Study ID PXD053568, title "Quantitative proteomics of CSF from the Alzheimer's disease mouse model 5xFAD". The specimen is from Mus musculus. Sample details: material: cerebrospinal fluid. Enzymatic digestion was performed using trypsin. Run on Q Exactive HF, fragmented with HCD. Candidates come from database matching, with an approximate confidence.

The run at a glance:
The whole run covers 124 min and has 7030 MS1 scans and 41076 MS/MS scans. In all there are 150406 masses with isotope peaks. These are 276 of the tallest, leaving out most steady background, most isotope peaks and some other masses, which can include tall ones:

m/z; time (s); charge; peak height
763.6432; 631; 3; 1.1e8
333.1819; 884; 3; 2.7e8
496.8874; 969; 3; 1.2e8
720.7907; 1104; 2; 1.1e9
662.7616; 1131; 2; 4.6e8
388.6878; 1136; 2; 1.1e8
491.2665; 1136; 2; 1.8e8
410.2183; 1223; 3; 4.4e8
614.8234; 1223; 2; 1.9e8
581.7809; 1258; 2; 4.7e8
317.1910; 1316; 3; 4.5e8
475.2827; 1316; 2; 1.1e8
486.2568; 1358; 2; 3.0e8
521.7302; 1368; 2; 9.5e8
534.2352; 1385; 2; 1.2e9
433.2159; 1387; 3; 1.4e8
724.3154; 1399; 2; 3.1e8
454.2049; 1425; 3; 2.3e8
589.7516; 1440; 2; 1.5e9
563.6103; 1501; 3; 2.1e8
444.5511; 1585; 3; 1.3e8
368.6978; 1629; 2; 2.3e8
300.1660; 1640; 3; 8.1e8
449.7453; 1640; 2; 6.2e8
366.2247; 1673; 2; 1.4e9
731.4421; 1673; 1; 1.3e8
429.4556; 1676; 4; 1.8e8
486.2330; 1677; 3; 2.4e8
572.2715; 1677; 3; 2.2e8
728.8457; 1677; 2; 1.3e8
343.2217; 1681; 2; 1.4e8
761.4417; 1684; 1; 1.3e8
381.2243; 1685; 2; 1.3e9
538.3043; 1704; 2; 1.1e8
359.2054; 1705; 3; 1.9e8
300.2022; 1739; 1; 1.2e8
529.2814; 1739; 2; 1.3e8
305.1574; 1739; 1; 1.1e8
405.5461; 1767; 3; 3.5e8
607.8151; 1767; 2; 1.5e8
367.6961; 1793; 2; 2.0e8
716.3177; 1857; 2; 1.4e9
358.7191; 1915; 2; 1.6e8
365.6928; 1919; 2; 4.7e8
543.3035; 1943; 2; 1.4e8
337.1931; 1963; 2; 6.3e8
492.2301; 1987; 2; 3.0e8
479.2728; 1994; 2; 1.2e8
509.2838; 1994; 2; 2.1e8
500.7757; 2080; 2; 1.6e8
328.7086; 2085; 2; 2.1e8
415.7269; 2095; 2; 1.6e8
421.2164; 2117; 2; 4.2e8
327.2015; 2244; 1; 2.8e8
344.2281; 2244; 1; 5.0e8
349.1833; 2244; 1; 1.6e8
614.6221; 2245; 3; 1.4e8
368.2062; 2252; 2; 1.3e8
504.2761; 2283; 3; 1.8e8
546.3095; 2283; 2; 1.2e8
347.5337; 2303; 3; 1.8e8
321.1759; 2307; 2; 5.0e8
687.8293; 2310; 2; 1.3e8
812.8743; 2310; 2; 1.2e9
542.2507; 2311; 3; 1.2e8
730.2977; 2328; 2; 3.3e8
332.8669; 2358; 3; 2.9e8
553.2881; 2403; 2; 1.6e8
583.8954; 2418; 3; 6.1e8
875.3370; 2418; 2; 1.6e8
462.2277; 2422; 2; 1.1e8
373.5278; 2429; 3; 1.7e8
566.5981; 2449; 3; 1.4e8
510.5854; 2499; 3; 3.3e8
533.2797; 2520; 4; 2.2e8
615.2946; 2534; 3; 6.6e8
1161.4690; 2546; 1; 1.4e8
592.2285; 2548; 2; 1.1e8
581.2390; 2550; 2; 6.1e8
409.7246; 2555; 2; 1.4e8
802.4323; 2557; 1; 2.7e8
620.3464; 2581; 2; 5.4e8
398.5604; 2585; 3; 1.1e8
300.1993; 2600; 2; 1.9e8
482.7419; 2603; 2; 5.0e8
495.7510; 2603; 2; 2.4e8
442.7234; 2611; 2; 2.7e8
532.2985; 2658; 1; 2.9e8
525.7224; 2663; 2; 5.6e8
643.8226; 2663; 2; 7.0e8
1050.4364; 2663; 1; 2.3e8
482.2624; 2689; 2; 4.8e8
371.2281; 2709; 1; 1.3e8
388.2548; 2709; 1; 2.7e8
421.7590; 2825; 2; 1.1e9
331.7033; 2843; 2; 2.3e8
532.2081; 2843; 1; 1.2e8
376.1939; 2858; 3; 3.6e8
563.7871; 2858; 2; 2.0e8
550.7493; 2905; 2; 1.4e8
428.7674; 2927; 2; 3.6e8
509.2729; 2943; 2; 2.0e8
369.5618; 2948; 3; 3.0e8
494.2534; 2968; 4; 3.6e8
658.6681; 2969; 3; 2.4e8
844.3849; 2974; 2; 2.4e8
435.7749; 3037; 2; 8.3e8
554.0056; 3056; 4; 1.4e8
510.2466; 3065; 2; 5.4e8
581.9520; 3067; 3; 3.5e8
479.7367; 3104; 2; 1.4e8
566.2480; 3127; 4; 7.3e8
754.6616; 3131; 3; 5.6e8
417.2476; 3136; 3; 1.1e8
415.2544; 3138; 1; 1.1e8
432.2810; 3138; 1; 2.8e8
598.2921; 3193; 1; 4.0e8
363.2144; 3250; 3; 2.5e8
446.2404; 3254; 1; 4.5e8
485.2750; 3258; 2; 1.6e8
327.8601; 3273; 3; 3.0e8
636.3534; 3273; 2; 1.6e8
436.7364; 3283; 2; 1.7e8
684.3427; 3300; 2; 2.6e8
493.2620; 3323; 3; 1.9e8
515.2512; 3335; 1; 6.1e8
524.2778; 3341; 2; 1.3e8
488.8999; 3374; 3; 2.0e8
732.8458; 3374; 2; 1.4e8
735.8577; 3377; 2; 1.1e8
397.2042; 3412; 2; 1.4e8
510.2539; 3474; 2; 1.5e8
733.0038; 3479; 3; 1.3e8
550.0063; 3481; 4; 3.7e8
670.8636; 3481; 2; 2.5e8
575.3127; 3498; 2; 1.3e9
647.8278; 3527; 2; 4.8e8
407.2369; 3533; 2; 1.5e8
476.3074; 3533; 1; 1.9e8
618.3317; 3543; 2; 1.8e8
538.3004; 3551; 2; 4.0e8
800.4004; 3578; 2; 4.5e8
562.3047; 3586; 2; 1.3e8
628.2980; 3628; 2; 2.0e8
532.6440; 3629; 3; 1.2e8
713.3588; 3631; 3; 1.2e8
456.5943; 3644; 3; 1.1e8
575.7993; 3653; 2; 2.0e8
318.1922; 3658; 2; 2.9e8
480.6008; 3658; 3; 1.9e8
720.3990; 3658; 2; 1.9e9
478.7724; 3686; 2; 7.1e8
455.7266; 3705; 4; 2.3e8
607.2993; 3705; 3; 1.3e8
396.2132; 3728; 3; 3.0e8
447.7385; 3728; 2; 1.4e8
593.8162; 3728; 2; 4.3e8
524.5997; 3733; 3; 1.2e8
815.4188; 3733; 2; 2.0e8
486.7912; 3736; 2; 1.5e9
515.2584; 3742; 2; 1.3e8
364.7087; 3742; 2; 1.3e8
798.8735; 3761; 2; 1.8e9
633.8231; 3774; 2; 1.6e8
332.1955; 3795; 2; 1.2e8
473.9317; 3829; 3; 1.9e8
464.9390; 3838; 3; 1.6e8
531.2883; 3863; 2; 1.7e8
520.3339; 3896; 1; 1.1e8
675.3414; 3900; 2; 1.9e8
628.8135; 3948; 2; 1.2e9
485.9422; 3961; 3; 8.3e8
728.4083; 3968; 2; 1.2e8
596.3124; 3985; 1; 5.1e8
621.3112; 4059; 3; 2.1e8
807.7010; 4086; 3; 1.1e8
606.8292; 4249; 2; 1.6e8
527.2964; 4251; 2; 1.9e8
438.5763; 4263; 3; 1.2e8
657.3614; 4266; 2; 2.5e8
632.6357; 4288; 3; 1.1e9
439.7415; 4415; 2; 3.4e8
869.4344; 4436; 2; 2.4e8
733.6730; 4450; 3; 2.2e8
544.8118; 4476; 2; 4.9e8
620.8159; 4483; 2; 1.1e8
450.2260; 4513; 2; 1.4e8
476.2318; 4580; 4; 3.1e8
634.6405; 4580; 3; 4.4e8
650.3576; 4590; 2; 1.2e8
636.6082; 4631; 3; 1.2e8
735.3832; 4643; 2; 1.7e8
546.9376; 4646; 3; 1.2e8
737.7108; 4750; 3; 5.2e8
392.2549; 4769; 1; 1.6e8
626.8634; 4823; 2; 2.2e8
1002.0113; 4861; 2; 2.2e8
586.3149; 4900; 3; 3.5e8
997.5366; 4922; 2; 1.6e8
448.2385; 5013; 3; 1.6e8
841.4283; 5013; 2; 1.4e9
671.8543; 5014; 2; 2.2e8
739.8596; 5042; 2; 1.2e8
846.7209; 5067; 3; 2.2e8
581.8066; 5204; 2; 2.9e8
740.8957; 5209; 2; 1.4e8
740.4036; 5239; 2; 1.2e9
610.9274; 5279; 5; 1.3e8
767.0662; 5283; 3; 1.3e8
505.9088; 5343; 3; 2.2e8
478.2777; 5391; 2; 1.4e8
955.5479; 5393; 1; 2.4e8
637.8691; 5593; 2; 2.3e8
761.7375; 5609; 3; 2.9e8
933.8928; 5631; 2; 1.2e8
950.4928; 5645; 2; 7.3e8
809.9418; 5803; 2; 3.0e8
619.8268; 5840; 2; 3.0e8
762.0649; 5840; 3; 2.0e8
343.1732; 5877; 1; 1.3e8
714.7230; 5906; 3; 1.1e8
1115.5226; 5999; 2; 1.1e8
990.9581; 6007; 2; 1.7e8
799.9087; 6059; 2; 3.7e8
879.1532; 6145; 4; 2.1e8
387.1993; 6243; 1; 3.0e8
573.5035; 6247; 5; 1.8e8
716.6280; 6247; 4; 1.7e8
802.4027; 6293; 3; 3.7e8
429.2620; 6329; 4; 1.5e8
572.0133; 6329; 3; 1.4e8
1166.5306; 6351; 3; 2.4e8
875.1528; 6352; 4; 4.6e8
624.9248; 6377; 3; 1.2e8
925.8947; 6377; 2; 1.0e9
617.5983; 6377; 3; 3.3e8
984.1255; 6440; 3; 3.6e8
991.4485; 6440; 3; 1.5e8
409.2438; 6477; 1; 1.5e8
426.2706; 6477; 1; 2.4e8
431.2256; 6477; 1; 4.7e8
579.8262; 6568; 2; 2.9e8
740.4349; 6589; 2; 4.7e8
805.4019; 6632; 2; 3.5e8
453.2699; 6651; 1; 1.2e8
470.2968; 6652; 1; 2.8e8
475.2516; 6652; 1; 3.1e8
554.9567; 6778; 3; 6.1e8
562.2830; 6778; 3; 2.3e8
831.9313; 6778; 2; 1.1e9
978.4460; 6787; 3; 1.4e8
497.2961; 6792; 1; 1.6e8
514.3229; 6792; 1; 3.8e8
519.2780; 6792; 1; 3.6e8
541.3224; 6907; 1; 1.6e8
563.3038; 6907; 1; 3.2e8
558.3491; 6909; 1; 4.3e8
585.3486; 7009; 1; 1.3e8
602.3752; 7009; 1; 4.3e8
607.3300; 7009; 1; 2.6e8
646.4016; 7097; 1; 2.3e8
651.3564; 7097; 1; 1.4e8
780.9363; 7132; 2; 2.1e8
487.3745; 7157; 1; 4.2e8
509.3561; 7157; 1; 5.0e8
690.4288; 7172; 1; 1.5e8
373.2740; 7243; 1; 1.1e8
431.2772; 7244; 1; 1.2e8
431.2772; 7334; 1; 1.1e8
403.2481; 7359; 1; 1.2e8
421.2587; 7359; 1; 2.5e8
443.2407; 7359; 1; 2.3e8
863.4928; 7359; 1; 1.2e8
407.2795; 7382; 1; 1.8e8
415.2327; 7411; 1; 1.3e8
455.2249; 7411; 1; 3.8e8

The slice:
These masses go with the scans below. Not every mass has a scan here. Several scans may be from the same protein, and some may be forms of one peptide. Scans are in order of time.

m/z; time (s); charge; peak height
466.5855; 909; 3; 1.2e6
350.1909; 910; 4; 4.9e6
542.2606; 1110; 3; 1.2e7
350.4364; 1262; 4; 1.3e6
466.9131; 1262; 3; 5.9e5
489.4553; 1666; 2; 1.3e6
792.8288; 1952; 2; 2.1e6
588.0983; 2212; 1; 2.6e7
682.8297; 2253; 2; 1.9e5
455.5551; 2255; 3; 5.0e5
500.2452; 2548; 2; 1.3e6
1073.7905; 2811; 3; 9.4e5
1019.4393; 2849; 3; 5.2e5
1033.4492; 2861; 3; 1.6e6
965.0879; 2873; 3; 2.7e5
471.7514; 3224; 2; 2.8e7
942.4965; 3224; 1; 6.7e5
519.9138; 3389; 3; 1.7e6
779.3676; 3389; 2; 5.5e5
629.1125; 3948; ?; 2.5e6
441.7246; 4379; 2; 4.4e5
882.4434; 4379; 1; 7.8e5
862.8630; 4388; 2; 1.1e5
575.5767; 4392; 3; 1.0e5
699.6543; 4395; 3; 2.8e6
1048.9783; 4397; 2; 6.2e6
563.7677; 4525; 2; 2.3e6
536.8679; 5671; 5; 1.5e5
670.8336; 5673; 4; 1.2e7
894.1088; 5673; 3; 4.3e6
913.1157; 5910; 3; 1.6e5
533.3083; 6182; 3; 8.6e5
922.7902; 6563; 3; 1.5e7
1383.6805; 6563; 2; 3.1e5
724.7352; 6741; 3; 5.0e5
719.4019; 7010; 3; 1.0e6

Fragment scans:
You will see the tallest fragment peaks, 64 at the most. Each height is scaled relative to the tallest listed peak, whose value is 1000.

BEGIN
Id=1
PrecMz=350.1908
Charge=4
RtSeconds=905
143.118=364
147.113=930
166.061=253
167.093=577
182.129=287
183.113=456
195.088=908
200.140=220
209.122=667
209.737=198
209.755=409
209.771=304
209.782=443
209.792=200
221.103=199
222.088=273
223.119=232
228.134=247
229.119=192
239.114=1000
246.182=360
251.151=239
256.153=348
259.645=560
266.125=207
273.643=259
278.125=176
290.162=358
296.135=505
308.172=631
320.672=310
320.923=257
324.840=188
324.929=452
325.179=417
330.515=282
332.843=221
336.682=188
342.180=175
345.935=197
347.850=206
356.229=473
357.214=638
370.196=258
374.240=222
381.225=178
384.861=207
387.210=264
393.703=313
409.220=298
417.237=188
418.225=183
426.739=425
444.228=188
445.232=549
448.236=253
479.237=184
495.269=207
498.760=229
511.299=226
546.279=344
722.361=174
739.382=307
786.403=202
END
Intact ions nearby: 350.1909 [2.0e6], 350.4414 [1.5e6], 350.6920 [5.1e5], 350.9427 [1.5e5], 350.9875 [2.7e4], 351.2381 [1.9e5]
Possible sequences:
  THGLHLNNHQVK 99%
Assignments: 147.113: y1, 167.093: int HG-CO, 195.088: int HG, 200.140: int LN-CO, 209.122: y5+++, 221.103: b2-H2O, 228.134: int LN, 239.114: b2, 246.182: y2, 251.151: int LH, 256.153: y4++, 266.125: int HQ, 273.643: b5++, 278.125: b3-H2O, 296.135: b3, 308.172: int HGL, 324.929: y11++++, 325.179: y11++++ iso1, 330.515: y8+++, 342.180: int LNN, 345.935: prec-NH3++++, 356.229: y3-H2O, 357.214: y3-NH3, 370.196: y6++, 374.240: y3, 381.225: a4, 384.861: b10+++, 387.210: b7++, 409.220: b4, 418.225: y7-NH3++, 426.739: y7++, 444.228: b8++, 445.232: int HGLH, 479.237: int HLNN, 495.269: y8++, 511.299: y4, 546.279: b5, 722.361: y6-NH3, 739.382: y6

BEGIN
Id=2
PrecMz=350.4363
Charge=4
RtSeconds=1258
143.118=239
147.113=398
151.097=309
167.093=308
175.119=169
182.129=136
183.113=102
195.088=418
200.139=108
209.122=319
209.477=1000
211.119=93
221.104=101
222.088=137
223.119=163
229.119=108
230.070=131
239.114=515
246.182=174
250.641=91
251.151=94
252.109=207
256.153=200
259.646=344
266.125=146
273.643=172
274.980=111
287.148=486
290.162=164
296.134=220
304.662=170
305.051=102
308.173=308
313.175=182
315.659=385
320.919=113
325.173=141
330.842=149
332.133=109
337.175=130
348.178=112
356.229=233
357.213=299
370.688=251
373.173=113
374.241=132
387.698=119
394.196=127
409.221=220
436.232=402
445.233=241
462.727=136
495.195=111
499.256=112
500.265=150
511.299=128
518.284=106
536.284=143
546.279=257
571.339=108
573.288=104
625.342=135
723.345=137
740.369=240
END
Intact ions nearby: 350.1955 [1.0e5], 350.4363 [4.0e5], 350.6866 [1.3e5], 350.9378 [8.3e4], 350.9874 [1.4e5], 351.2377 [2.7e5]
Relative to scan 1, this peptide measures about 0.98 Da heavier. Shared peaks include scan 1's b5, b5++, y1, y2, y3, y4, y4++ and y5+++. Shifted by that mass, divided by the ion's charge: that scan's b7++ to 387.698, y6 to 740.369, y6++ to 370.688, y8+++ to 330.842, y11++++ to 325.173.
Possible sequences:
  THGLHLN(deam)NHQVK 98%
Assignments: 147.113: y1, 209.122: y5+++, 211.119: a2, 221.104: b2-H2O, 239.114: b2, 246.182: y2, 256.153: y4++, 273.643: b5++, 296.134: b3, 304.662: y5-NH3++, 308.173: int HGL, 313.175: y5++, 325.173: y11++++, 330.842: y8+++, 356.229: y3-H2O, 357.213: y3-NH3, 370.688: y6++, 374.241: y3, 387.698: b7++, 409.221: b4, 445.233: int HGLH, 495.195: int N(deam)NHQ, 511.299: y4, 518.284: a5, 546.279: b5, 625.342: y5, 723.345: y6-NH3, 740.369: y6

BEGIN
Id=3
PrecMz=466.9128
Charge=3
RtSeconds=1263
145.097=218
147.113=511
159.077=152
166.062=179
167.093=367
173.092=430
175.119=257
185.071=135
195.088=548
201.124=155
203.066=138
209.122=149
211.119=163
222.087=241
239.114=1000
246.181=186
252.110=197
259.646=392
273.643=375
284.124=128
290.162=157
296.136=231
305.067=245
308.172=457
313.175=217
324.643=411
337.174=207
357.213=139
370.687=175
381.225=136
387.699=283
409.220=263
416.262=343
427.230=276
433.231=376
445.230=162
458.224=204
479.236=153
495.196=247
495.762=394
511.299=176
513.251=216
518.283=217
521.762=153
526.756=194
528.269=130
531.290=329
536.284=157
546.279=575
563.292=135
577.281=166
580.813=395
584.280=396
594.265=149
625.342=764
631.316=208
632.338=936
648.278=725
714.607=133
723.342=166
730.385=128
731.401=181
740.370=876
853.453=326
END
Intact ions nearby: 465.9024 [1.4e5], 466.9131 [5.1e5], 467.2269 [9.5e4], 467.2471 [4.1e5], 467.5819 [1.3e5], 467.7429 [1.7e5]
Same neutral mass as scan 2, in a different charge state and at about the same time. The peaks in common include scan 2's b7++, y1, y2, y4, y5, y5++, y6 and y6++.
Possible sequences:
  THGLHLN(deam)NHQVK 99%
Assignments: 147.113: y1, 167.093: int HG-CO, 195.088: int HG, 211.119: a2, 239.114: b2, 246.181: y2, 252.110: int NH, 273.643: b5++, 296.136: b3, 308.172: int HGL, 313.175: y5++, 357.213: y3-NH3, 370.687: y6++, 381.225: a4, 387.699: b7++, 409.220: b4, 427.230: y7++, 433.231: y11+++, 445.230: int HGLH, 479.236: int NHQV, 495.196: int N(deam)NHQ, 495.762: y8++, 511.299: y4, 513.251: b9++, 518.283: a5, 528.269: b5-H2O, 546.279: b5, 577.281: b10++, 580.813: y10++, 625.342: y5, 723.342: y6-NH3, 740.370: y6, 853.453: y7

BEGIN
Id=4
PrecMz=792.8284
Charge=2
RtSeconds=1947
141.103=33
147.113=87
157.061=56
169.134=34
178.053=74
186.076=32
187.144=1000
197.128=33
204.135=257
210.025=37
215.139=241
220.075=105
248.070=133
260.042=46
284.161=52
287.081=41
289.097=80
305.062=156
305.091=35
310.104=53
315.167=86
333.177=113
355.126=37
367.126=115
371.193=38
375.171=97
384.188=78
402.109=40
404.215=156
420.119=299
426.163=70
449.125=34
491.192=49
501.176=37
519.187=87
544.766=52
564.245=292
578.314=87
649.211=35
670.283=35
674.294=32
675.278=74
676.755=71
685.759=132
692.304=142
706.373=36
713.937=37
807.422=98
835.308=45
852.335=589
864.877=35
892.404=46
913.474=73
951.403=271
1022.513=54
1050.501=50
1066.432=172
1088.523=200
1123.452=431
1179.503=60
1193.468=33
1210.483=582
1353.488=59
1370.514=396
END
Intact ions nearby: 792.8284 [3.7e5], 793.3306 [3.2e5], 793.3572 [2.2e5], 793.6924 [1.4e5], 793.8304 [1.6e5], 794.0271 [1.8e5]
Possible sequences:
  TLC(cam)SGDVC(cam)QC(cam)AEGK 99%
Assignments: 147.113: y1, 187.144: a2, 197.128: b2-H2O, 204.135: y2, 215.139: b2, 220.075: int C(cam)S-CO, 248.070: int C(cam)S, 287.081: int C(cam)SG-H2O, 289.097: int C(cam)Q, 305.091: int C(cam)SG, 315.167: y3-H2O, 333.177: y3, 375.171: b3, 404.215: y4, 420.119: int C(cam)SGD, 449.125: int C(cam)QC(cam), 564.245: y5, 674.294: y6-H2O, 675.278: y6-NH3, 676.755: y12-H2O++, 685.759: y12++, 692.304: y6, 835.308: y7-NH3, 852.335: y7, 951.403: y8, 1066.432: y9, 1123.452: y10, 1193.468: y11-NH3, 1210.483: y11, 1353.488: y12-NH3, 1370.514: y12

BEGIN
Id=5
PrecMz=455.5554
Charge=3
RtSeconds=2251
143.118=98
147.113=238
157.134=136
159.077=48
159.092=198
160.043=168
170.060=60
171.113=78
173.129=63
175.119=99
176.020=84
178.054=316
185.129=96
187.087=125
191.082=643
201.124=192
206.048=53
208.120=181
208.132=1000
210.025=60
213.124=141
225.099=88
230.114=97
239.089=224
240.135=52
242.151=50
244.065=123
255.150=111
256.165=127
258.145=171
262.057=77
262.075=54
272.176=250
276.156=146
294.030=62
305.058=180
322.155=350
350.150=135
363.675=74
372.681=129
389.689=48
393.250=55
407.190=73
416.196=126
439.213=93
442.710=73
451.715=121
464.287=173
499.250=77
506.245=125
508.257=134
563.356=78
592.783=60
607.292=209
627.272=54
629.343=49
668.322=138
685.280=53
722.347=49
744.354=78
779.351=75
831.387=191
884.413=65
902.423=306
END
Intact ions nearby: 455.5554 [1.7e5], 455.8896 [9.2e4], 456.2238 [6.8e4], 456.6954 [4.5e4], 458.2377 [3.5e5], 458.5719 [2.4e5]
Possible sequences:
  YWIASHTTEEK 99%
Assignments: 147.113: y1, 159.092: imm. W, 258.145: y2-H2O, 276.156: y2, 322.155: a2, 350.150: b2, 363.675: y6-H2O++, 372.681: y6++, 407.190: y7-H2O++, 416.196: y7++, 442.710: y8-H2O++, 451.715: y8++, 499.250: y9-H2O++, 506.245: y4, 508.257: y9++, 592.783: y10-NH3++, 607.292: y5, 744.354: y6, 831.387: y7, 884.413: y8-H2O, 902.423: y8

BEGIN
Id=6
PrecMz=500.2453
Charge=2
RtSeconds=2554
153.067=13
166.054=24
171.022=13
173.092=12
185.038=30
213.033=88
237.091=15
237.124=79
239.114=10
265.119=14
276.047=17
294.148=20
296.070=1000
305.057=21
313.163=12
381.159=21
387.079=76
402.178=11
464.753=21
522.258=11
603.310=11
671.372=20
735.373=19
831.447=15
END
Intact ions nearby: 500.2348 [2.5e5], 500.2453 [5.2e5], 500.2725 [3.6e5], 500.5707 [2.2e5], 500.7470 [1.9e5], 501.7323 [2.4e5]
Possible sequences:
  TYNVLDM(ox)K 90%
Assignments: 237.124: a2, 265.119: b2, 294.148: y2, 522.258: y4, 603.310: y5-H2O, 671.372: y6-CH4SO, 735.373: y6

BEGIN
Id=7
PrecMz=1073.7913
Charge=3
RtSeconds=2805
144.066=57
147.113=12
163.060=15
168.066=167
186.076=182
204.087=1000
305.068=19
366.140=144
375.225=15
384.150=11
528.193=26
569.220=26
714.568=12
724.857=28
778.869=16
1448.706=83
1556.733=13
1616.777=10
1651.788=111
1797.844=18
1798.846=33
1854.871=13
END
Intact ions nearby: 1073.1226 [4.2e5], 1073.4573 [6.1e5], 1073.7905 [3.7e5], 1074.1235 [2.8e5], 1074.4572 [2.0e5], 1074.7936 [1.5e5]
Possible sequences: unknown

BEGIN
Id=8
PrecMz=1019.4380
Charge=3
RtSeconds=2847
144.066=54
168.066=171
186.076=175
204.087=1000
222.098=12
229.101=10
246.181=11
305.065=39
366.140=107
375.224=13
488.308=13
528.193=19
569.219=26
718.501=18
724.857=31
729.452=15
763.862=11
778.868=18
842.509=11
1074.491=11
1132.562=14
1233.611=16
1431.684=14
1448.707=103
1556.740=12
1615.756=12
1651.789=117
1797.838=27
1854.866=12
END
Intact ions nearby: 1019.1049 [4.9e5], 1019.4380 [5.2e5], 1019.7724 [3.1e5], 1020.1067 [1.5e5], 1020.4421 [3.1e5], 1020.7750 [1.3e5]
Possible sequences:
  N(HexNAc4Hex4Fuc1)TTC(cam)QDLQIEVK with an M+1 precursor 90%
Assignments: 144.066: oxonium HexNAc fragment, 168.066: oxonium HexNAc-2H2O, 186.076: oxonium HexNAc-H2O, 204.087: oxonium HexNAc, 246.181: y2, 366.140: oxonium HexHexNAc, 375.224: y3, 488.308: y4, 528.193: oxonium Hex2HexNAc, 724.857: Y0++, 729.452: y6, 1074.491: b9, 1132.562: y9, 1233.611: y10, 1448.707: Y0, 1651.789: Y1, 1797.838: Y1+Fuc, 1854.866: Y2

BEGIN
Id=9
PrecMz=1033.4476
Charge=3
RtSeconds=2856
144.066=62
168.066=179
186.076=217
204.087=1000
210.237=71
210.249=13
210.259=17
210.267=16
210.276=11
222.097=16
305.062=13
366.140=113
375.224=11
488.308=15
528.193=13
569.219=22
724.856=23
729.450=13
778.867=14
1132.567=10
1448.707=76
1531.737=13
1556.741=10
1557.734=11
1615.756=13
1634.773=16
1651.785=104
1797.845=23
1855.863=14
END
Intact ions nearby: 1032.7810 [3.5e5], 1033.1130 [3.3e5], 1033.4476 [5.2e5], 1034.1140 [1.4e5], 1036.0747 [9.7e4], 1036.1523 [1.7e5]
Possible sequences:
  N(HexNAc5Hex3Fuc1)TTC(cam)QDLQIEVK with an M+2 precursor 90%
Assignments: 144.066: oxonium HexNAc fragment, 168.066: oxonium HexNAc-2H2O, 186.076: oxonium HexNAc-H2O, 204.087: oxonium HexNAc, 366.140: oxonium HexHexNAc, 375.224: y3, 488.308: y4, 528.193: oxonium Hex2HexNAc, 724.856: Y0++, 729.450: y6, 1132.567: y9, 1448.707: Y0, 1651.785: Y1, 1797.845: Y1+Fuc

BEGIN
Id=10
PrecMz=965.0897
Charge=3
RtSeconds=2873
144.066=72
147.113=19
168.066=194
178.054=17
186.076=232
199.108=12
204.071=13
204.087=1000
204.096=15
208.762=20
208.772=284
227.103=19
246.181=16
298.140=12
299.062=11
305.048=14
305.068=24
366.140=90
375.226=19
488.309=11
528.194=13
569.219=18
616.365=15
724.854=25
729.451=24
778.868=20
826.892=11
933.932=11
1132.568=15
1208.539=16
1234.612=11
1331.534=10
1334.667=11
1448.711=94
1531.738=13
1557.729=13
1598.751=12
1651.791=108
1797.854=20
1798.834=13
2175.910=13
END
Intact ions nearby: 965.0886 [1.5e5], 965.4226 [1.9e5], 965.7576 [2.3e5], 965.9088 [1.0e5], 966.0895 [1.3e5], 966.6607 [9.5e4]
Possible sequences:
  N(HexNAc4Hex3Fuc1)TTC(cam)QDLQIEVK 90%
Assignments: 144.066: oxonium HexNAc fragment, 147.113: y1, 168.066: oxonium HexNAc-2H2O, 186.076: oxonium HexNAc-H2O, 204.087: oxonium HexNAc, 246.181: y2, 366.140: oxonium HexHexNAc, 375.226: y3, 488.309: y4, 528.194: oxonium Hex2HexNAc, 616.365: y5, 724.854: Y0++, 729.451: y6, 1132.568: y9, 1334.667: y11, 1448.711: Y0, 1651.791: Y1, 1797.854: Y1+Fuc

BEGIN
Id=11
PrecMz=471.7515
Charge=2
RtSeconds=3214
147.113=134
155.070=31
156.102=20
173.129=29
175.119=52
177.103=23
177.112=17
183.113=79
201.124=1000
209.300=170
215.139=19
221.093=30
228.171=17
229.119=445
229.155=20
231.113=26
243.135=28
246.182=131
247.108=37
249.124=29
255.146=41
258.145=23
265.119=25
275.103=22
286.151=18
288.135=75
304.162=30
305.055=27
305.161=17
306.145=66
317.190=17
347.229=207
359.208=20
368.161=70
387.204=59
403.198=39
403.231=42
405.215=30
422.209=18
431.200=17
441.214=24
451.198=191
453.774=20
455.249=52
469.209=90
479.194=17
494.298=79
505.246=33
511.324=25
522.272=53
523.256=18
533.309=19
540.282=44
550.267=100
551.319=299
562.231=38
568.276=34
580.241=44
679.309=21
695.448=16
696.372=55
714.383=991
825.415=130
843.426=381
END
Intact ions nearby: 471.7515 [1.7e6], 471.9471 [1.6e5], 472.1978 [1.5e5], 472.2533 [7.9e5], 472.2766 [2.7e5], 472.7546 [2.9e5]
Possible sequences:
  VEYGFTVK 99%
Assignments: 147.113: y1, 201.124: a2, 221.093: int YG, 228.171: y2-H2O, 229.119: b2, 229.155: y2-NH3, 231.113: int FT-H2O, 246.182: y2, 249.124: int FT, 288.135: int GFT-H2O, 306.145: int GFT, 347.229: y3, 368.161: int YGF, 405.215: int GFTV, 469.209: int YGFT, 494.298: y4, 533.309: y5-H2O, 551.319: y5, 679.309: b6-H2O, 696.372: y6-H2O, 714.383: y6, 825.415: y7-H2O, 843.426: y7

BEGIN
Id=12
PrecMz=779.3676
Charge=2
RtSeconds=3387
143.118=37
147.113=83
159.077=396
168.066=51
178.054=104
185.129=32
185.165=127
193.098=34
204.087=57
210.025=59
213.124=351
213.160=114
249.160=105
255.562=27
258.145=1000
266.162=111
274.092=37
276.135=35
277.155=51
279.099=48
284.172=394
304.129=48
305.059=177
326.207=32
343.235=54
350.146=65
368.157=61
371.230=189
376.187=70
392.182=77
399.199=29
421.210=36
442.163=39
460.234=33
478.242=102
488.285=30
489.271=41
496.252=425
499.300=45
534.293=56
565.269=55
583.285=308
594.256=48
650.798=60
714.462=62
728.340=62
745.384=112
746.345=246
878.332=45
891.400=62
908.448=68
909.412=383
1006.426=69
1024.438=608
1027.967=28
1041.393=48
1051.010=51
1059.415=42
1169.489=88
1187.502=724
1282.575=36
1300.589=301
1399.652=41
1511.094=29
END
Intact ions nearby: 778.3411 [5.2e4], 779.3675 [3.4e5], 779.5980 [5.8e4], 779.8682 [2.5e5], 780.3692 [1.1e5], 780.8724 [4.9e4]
Possible sequences:
  SAVLYDYYSPDHK 99%
Assignments: 147.113: y1, 159.077: b2, 185.165: int VL-CO, 213.160: int VL, 249.160: int LY-CO, 258.145: b3, 266.162: y2-H2O, 277.155: int LY, 279.099: int YD, 284.172: y2, 343.235: a4, 350.146: int PDH, 371.230: b4, 392.182: int LYD, 399.199: y3, 442.163: int YDY, 478.242: y4-H2O, 496.252: y4, 534.293: b5, 565.269: y5-H2O, 583.285: y5, 594.256: y9++, 650.798: y10++, 728.340: y6-H2O, 746.345: y6, 891.400: y7-H2O, 909.412: y7, 1006.426: y8-H2O, 1024.438: y8, 1169.489: y9-H2O, 1187.502: y9, 1282.575: y10-H2O, 1300.589: y10, 1399.652: y11

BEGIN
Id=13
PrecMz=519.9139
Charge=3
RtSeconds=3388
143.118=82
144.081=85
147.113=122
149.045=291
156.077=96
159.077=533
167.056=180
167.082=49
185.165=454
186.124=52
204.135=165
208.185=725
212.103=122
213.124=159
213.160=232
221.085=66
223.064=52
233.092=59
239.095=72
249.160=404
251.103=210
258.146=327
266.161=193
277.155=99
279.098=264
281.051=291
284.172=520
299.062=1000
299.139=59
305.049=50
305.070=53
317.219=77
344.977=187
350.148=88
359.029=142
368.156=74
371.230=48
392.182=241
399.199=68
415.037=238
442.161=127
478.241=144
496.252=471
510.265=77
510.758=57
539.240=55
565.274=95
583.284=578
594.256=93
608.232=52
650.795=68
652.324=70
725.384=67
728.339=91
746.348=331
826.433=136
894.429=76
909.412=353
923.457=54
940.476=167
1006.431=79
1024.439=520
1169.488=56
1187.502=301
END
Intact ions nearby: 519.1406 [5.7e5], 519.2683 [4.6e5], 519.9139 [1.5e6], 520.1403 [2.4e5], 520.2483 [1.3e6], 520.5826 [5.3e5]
Same neutral mass as scan 12, in a different charge state and at about the same time. Shared peaks include that scan's y4, y5, y6, y7, y8, y9, y9++ and y10++.
Possible sequences:
  SAVLYDYYSPDHK 99%
Assignments: 147.113: y1, 159.077: b2, 258.146: b3, 266.161: y2-H2O, 284.172: y2, 350.148: int PDH, 371.230: b4, 392.182: int LYD, 399.199: y3, 442.161: int YDY, 478.241: y4-H2O, 496.252: y4, 565.274: y5-H2O, 583.284: y5, 594.256: y9++, 650.795: y10++, 728.339: y6-H2O, 746.348: y6, 909.412: y7, 1006.431: y8-H2O, 1024.439: y8, 1169.488: y9-H2O, 1187.502: y9

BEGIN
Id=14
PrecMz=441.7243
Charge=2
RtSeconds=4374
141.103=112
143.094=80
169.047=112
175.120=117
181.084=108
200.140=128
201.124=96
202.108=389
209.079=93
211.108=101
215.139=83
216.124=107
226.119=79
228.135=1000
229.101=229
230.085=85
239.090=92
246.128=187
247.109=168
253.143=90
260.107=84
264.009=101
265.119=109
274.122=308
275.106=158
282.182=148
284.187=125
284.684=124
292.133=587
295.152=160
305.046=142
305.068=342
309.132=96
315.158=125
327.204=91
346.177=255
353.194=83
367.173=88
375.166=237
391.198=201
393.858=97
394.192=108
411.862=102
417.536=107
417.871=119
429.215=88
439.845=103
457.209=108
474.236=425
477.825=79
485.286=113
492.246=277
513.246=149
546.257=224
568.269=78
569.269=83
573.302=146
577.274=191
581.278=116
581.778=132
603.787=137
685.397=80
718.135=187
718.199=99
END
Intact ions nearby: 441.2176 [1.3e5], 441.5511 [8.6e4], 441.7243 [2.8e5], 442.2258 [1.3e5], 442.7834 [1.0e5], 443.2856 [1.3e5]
Possible sequences:
  VQYTVC(cam)I 85%
  none of these 15%
Assignments: 200.140: a2, 211.108: b2-NH3, 228.135: b2, 274.122: y2-H2O, 292.133: y2, 391.198: b3, 474.236: b4-H2O, 492.246: b4, 573.302: b5-H2O

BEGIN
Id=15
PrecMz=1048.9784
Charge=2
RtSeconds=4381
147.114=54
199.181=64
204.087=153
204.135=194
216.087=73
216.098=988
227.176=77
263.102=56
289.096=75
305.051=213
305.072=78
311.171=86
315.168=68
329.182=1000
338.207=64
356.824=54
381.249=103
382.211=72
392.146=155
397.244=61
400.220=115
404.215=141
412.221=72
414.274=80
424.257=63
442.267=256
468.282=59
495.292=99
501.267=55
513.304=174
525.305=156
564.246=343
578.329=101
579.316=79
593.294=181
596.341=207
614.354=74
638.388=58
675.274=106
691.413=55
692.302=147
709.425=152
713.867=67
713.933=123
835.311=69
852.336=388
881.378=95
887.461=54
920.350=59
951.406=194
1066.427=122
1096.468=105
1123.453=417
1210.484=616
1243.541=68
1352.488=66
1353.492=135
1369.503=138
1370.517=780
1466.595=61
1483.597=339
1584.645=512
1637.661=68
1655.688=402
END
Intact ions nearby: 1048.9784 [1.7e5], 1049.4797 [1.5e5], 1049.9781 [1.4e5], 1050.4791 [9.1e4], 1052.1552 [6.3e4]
Compared with scan 4, the neutral mass is about 512.30 Da heavier. Shared peaks include that scan's y5, y6, y7, y8, y9, y10, y11 and y12. Shifted by that mass: scan 4's b3 to 887.461 (b8 here).
Possible sequences:
  SQLLATLC(cam)SGDVC(cam)QC(cam)AEGK 99%
Assignments: 147.114: y1, 199.181: int LL-CO, 204.135: y2, 216.098: b2, 227.176: int LL, 289.096: int C(cam)Q, 311.171: b3-H2O, 315.168: y3-H2O, 329.182: b3, 404.215: y4, 414.274: a4, 424.257: b4-H2O, 442.267: b4, 495.292: b5-H2O, 513.304: b5, 564.246: y5, 596.341: b6-H2O, 614.354: b6, 675.274: y6-NH3, 692.302: y6, 709.425: b7-H2O, 835.311: y7-NH3, 852.336: y7, 887.461: b8, 951.406: y8, 1066.427: y9, 1123.453: y10, 1210.484: y11, 1353.492: y12-NH3, 1370.517: y12, 1483.597: y13, 1584.645: y14, 1637.661: y15-H2O, 1655.688: y15

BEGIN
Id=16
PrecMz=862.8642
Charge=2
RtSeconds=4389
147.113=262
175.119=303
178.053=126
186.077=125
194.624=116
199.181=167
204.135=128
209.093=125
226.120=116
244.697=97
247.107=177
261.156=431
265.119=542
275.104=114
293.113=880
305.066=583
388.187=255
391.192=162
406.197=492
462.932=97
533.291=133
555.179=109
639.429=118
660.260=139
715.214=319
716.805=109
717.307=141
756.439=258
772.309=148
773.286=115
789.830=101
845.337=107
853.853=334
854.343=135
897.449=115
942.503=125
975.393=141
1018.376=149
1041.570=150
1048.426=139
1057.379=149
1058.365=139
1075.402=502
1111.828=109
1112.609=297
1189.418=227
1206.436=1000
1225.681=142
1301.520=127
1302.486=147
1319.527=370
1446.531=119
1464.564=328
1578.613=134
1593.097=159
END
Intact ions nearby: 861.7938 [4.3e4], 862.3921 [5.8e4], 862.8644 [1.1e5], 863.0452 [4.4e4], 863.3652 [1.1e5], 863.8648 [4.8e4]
Possible sequences:
  EYLIMGMDGETSDNK + a sodium ion in place of a proton (+21.982 Da) (site open) 90%
Assignments: 147.113: y1, 261.156: y2, 265.119: a2, 275.104: b2-H2O, 293.113: b2, 388.187: b3-H2O, 406.197: b3, 660.260: y12++, 716.805: y13++, 717.307: y13++ iso1, 772.309: y7, 789.830: y14-NH3++, 853.853: prec-H2O++, 854.343: prec-NH3++, 1018.376: y9, 1057.379: y10-H2O, 1058.365: y10-NH3, 1075.402: y10, 1189.418: y11-NH3, 1206.436: y11, 1301.520: y12-H2O, 1302.486: y12-NH3, 1319.527: y12, 1464.564: b13, 1578.613: b14

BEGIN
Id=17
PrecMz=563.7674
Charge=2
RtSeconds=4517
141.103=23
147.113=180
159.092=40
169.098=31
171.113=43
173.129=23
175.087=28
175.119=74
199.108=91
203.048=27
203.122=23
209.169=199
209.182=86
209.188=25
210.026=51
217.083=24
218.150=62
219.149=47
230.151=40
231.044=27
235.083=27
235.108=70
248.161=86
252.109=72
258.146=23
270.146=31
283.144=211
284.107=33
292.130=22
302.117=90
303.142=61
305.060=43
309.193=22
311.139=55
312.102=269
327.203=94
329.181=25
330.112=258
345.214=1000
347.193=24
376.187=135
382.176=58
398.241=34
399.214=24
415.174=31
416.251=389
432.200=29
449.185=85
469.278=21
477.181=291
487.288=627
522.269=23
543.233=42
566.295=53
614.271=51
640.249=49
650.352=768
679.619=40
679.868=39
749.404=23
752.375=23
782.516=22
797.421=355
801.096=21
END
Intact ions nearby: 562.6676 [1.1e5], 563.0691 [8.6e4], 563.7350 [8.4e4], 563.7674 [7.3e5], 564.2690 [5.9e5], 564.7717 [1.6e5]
Possible sequences:
  C(pyrocam)SVFYAAPTK 75%
  none of these 25%
Assignments: 141.103: int AP-CO, 147.113: y1, 169.098: int AP, 171.113: int PT-CO, 199.108: int PT, 203.048: a2, 230.151: y2-H2O, 231.044: b2, 235.108: int YA, 248.161: y2, 270.146: int APT, 283.144: int FY-CO, 302.117: a3, 311.139: int FY, 312.102: b3-H2O, 327.203: y3-H2O, 330.112: b3, 345.214: y3, 382.176: int FYA, 398.241: y4-H2O, 399.214: y7++, 416.251: y4, 449.185: a4, 469.278: y5-H2O, 477.181: b4, 487.288: y5, 640.249: b5, 650.352: y6, 797.421: y7

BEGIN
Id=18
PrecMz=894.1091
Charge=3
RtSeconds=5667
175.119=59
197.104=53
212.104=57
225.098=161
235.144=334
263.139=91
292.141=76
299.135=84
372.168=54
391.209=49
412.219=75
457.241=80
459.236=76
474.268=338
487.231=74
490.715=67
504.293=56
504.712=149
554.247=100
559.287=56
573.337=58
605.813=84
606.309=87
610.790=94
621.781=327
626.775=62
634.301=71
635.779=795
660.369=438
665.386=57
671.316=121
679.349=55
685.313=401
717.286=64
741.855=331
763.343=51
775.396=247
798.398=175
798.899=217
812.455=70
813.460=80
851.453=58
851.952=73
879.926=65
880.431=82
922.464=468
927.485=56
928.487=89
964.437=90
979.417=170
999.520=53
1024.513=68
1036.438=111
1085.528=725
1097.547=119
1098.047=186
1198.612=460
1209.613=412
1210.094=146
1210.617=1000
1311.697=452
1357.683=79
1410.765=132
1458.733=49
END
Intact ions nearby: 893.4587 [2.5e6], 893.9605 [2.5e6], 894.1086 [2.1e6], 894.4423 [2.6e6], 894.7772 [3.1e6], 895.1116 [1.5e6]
Possible sequences:
  YVSHFETDGPHVLLYFDSVPTTR 99%
Assignments: 175.119: y1, 197.104: int SH-CO, 225.098: int SH, 235.144: a2, 263.139: b2, 292.141: int GPH, 372.168: int SHF, 391.209: int GPHV, 457.241: y4-NH3, 459.236: a4, 474.268: y4, 487.231: b4, 573.337: y5, 626.775: b11-H2O++, 634.301: b5, 635.779: b11++, 660.369: y6, 685.313: b12++, 741.855: b13++, 763.343: b6, 775.396: y7, 798.398: b14++, 798.899: b14++ iso1, 851.453: y15++, 851.952: y15++ iso1, 879.926: b15++, 880.431: b15++ iso1, 922.464: y8, 979.417: b8, 1036.438: b9, 1085.528: y9, 1097.547: y19++, 1098.047: y19++ iso1, 1198.612: y10, 1311.697: y11, 1410.765: y12

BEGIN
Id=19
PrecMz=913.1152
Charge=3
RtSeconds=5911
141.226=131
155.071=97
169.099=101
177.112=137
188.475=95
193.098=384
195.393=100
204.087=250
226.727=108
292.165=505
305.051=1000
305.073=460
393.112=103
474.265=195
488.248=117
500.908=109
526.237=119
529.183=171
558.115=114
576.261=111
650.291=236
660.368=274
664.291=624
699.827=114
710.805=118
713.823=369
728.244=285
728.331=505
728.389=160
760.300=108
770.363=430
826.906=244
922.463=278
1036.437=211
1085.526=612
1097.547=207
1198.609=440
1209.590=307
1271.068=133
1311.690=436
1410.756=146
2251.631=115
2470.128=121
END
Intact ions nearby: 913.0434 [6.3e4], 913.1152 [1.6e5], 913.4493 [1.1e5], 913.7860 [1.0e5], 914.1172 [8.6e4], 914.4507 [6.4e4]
Possible sequences:
  (cam)-YVSHFETDGPHVLLYFDSVPTTR 25%
  YVSH(cam)FETDGPHVLLYFDSVPTTR 5%
  none of these 70%
Too few site-determining ions to place the modification firmly.
Assignments for the first candidate: 193.098: a1, 292.165: a2, 474.265: y4, 526.237: b4-H2O, 660.368: y6, 664.291: b11++, 713.823: b12++, 770.363: b13++, 826.906: b14++, 922.463: y8, 1036.437: b8, 1085.526: y9, 1097.547: y19++, 1198.609: y10, 1209.590: y21++, 1311.690: y11, 1410.756: y12

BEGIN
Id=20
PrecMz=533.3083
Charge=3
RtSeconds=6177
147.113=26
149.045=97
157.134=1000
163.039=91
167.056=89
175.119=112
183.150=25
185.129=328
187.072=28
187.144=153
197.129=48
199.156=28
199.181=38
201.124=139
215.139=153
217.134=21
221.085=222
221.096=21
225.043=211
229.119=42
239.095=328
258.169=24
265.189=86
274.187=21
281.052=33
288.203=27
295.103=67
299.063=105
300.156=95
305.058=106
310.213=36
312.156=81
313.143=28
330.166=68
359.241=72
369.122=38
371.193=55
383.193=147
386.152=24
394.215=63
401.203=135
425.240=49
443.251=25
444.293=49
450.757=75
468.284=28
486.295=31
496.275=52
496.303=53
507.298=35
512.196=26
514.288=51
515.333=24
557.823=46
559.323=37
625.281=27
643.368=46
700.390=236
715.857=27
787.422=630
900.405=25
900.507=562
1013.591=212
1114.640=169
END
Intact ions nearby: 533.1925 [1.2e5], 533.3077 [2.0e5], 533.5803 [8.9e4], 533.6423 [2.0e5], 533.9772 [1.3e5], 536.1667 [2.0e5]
Possible sequences:
  AIADITLLSGFHALR 99%
Assignments: 157.134: a2, 175.119: y1, 185.129: b2, 187.072: int AD, 187.144: int IT-CO, 197.129: int IT-H2O, 201.124: int LS, 215.139: int IT, 229.119: int DI, 288.203: y2, 300.156: int IAD, 312.156: int DIT-H2O, 330.166: int DIT, 359.241: y3, 371.193: b4, 394.215: y7++, 401.203: int ADIT, 443.251: int DITL, 450.757: y8++, 496.303: y4, 507.298: y9++, 557.823: y10++, 643.368: y5, 700.390: y6, 787.422: y7, 900.507: y8, 1013.591: y9, 1114.640: y10

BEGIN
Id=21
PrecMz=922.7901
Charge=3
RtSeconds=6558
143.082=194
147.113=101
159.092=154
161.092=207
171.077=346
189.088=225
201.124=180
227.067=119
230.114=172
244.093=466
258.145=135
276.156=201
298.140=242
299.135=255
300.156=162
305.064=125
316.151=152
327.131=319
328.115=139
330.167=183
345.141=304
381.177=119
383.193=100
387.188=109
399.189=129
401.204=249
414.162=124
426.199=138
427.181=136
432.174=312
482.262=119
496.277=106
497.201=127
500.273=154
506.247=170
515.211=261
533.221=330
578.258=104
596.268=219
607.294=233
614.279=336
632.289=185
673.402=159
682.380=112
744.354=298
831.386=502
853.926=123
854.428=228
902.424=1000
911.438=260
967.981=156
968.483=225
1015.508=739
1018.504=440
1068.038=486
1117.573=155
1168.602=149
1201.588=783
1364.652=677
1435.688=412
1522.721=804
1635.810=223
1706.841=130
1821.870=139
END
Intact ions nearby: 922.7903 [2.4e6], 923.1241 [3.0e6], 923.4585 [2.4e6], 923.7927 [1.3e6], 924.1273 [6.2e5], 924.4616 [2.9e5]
Compared with scan 5, the neutral mass is about 1401.70 Da heavier. Recurring here: scan 5's y1, y2, y4, y5, y6, y7 and y8.
Possible sequences:
  STQDTVVTLDALSAYWIASHTTEEK 99%
Assignments: 147.113: y1, 159.092: imm. W, 161.092: a2, 171.077: b2-H2O, 189.088: b2, 201.124: int TV, 230.114: int TQ, 244.093: int QD, 258.145: y2-H2O, 276.156: y2, 298.140: int DTV-H2O, 299.135: b3-H2O, 300.156: int LDA, 316.151: int DTV, 327.131: int TQD-H2O, 330.167: int TLD, 345.141: int TQD, 387.188: y3-H2O, 401.204: int TLDA, 414.162: b4-H2O, 432.174: b4, 506.247: y4, 515.211: b5-H2O, 533.221: b5, 607.294: y5, 614.279: b6-H2O, 632.289: b6, 744.354: y6, 831.386: y7, 853.926: y15++, 854.428: y15++ iso1, 902.424: y8, 911.438: y16++, 967.981: y17++, 968.483: y17++ iso1, 1015.508: y9, 1018.504: y18++, 1068.038: y19++, 1117.573: y20++, 1201.588: y10, 1364.652: y11, 1435.688: y12, 1522.721: y13, 1635.810: y14, 1706.841: y15, 1821.870: y16

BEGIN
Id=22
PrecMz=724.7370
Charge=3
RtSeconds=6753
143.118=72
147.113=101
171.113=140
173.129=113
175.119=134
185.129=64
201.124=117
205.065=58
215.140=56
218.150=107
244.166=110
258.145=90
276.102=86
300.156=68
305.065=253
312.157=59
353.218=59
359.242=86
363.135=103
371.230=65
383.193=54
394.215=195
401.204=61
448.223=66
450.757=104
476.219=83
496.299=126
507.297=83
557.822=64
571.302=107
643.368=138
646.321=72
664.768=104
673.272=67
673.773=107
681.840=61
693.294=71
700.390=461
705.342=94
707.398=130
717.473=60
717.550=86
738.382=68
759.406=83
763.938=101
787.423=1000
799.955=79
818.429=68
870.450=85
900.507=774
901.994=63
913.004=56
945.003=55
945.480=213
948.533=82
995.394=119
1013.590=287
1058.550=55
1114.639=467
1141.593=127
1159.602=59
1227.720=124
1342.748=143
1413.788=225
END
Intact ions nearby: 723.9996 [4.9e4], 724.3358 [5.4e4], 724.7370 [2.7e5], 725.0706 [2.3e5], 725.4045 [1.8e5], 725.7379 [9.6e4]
Relative to scan 20, the neutral mass is about 574.29 Da heavier. Shared peaks include that scan's y7, y7++, y8, y8++, y9, y9++, y10 and y10++. Shifted by that mass: that scan's b2 to 759.406 (b8 here), b4 to 945.480 (b10 here).
Possible sequences:
  LGLSGM(ox)AIADITLLSGFHALR 99%
Assignments: 143.118: a2, 171.113: b2, 173.129: int LS-CO, 175.119: y1, 185.129: int AI, 201.124: int LS, 205.065: int GM(ox), 215.140: int IT, 258.145: int GLS, 276.102: int GM(ox)A, 300.156: int IAD, 353.218: b4-H2O, 359.242: y3, 363.135: int SGM(ox)A, 371.230: b4, 394.215: y7++, 401.204: int ADIT, 450.757: y8++, 496.299: y4, 507.297: y9++, 557.822: y10++, 643.368: y5, 646.321: b7, 700.390: y6, 707.398: y13++, 759.406: b8, 763.938: y14++, 787.423: y7, 900.507: y8, 913.004: y18-CH4SO++, 945.003: y18++, 945.480: b10, 1013.590: y9, 1058.550: b11, 1114.639: y10, 1141.593: b12-H2O, 1159.602: b12, 1227.720: y11, 1342.748: y12, 1413.788: y13

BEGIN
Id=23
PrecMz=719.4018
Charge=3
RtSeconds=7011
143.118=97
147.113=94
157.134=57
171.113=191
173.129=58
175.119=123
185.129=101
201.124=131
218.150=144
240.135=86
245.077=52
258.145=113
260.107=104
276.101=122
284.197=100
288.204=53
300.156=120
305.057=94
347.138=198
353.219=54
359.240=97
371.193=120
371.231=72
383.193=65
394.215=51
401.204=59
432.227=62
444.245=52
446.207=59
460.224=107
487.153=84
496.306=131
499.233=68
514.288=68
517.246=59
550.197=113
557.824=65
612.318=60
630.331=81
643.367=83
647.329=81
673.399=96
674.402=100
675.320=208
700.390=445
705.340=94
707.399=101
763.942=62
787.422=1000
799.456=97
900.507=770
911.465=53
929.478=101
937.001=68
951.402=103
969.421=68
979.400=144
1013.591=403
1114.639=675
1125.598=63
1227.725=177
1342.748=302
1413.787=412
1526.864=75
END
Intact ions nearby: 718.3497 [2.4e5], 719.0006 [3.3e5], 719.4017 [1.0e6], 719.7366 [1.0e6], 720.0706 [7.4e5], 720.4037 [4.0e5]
Against scan 22, this peptide measures about 16.01 Da lighter. The peaks in common include that scan's y9, y10, y10++, y11, y12, y13, y13++ and y14++. Shifted by that mass, divided by the ion's charge: scan 22's b10 to 929.478, y18++ to 937.001.
Possible sequences:
  LGLSGMAIADITLLSGFHALR 99%
Assignments: 143.118: a2, 157.134: int AI-CO, 171.113: b2, 173.129: int LS-CO, 175.119: y1, 185.129: int AI, 201.124: int LS, 240.135: int GLS-H2O, 258.145: int GLS, 260.107: int GMA, 276.101: int SGM, 284.197: b3, 288.204: y2, 300.156: int IAD, 347.138: int SGMA, 353.219: b4-H2O, 359.240: y3, 371.193: int AIAD, 371.231: b4, 394.215: y7++, 401.204: int ADIT, 557.824: y10++, 612.318: b7-H2O, 630.331: b7, 643.367: y5, 700.390: y6, 707.399: y13++, 763.942: y14++, 787.422: y7, 799.456: y15++, 900.507: y8, 911.465: b10-H2O, 929.478: b10, 937.001: y18++, 1013.591: y9, 1114.639: y10, 1125.598: b12-H2O, 1227.725: y11, 1342.748: y12, 1413.787: y13, 1526.864: y14

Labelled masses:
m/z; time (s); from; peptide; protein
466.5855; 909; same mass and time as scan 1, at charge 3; THGLHLNNHQVK; C4b
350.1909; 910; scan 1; THGLHLNNHQVK; C4b
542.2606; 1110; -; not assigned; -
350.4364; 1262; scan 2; THGLHLN(deam)NHQVK; C4b
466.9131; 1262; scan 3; THGLHLN(deam)NHQVK; C4b
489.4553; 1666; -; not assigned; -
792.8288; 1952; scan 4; TLC(cam)SGDVC(cam)QC(cam)AEGK; C4b (or a close relative)
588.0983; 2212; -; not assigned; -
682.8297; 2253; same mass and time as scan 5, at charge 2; YWIASHTTEEK; C4b (or a close relative)
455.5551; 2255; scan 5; YWIASHTTEEK; C4b (or a close relative)
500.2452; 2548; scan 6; TYNVLDM(ox)K; C4b (or a close relative)
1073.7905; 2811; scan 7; not assigned; -
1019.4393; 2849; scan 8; N(HexNAc4Hex4Fuc1)TTC(cam)QDLQIEVK with an M+1 precursor; C4b (or a close relative)
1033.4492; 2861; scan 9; N(HexNAc5Hex3Fuc1)TTC(cam)QDLQIEVK with an M+2 precursor; C4b (or a close relative)
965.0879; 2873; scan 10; N(HexNAc4Hex3Fuc1)TTC(cam)QDLQIEVK; C4b (or a close relative)
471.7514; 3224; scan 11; VEYGFTVK; C4b (or a close relative)
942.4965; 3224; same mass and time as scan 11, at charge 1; VEYGFTVK; C4b (or a close relative)
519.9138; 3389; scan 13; SAVLYDYYSPDHK; C4b (or a close relative)
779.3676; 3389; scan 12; SAVLYDYYSPDHK; C4b (or a close relative)
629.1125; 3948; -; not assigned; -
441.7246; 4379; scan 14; VQYTVC(cam)I; C4b
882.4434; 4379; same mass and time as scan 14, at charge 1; VQYTVC(cam)I; C4b
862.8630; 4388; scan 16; EYLIMGMDGETSDNK, carrying a sodium ion in place of a proton (+21.982 Da) at an undetermined site; C4b (or a close relative)
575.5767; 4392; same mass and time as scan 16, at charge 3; EYLIMGMDGETSDNK + a sodium ion in place of a proton (+21.982 Da) (site open); C4b (or a close relative)
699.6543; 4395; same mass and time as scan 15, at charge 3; SQLLATLC(cam)SGDVC(cam)QC(cam)AEGK; C4b (or a close relative)
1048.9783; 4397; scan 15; SQLLATLC(cam)SGDVC(cam)QC(cam)AEGK; C4b (or a close relative)
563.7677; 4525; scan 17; C(pyrocam)SVFYAAPTK (uncertain); C4b (or a close relative), if the peptide is right
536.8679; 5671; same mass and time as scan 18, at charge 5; YVSHFETDGPHVLLYFDSVPTTR; C4b (or a close relative)
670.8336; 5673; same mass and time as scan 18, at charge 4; YVSHFETDGPHVLLYFDSVPTTR; C4b (or a close relative)
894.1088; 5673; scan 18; YVSHFETDGPHVLLYFDSVPTTR; C4b (or a close relative)
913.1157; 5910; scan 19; (cam)-YVSHFETDGPHVLLYFDSVPTTR (only a guess); C4b (or a close relative), if the peptide is right
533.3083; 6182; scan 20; AIADITLLSGFHALR; C4b (or a close relative)
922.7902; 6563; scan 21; STQDTVVTLDALSAYWIASHTTEEK; C4b (or a close relative)
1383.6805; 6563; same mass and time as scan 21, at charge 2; STQDTVVTLDALSAYWIASHTTEEK; C4b (or a close relative)
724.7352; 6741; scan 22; LGLSGM(ox)AIADITLLSGFHALR; C4b (or a close relative)
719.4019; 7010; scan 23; LGLSGMAIADITLLSGFHALR; C4b (or a close relative)

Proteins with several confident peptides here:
- Scans 1, 2, 3, 4, 5, 6, 8, 9, 10, 11, 12, 13, 14, 15, 16, 18, 20, 21, 22 and 23: 14 peptides of Complement C4-B (C4b, P01029). These scans cover residues 1297-1321, 1337-1348, 1379-1398, 1460-1466, 1472-1492, 1505-1527, 1547-1559, 1570-1588, 1617-1624 and 1676-1690 of its 1738 residues. 12 of the peptides could also come from a close relative. Scans 17 and 19 may belong here too.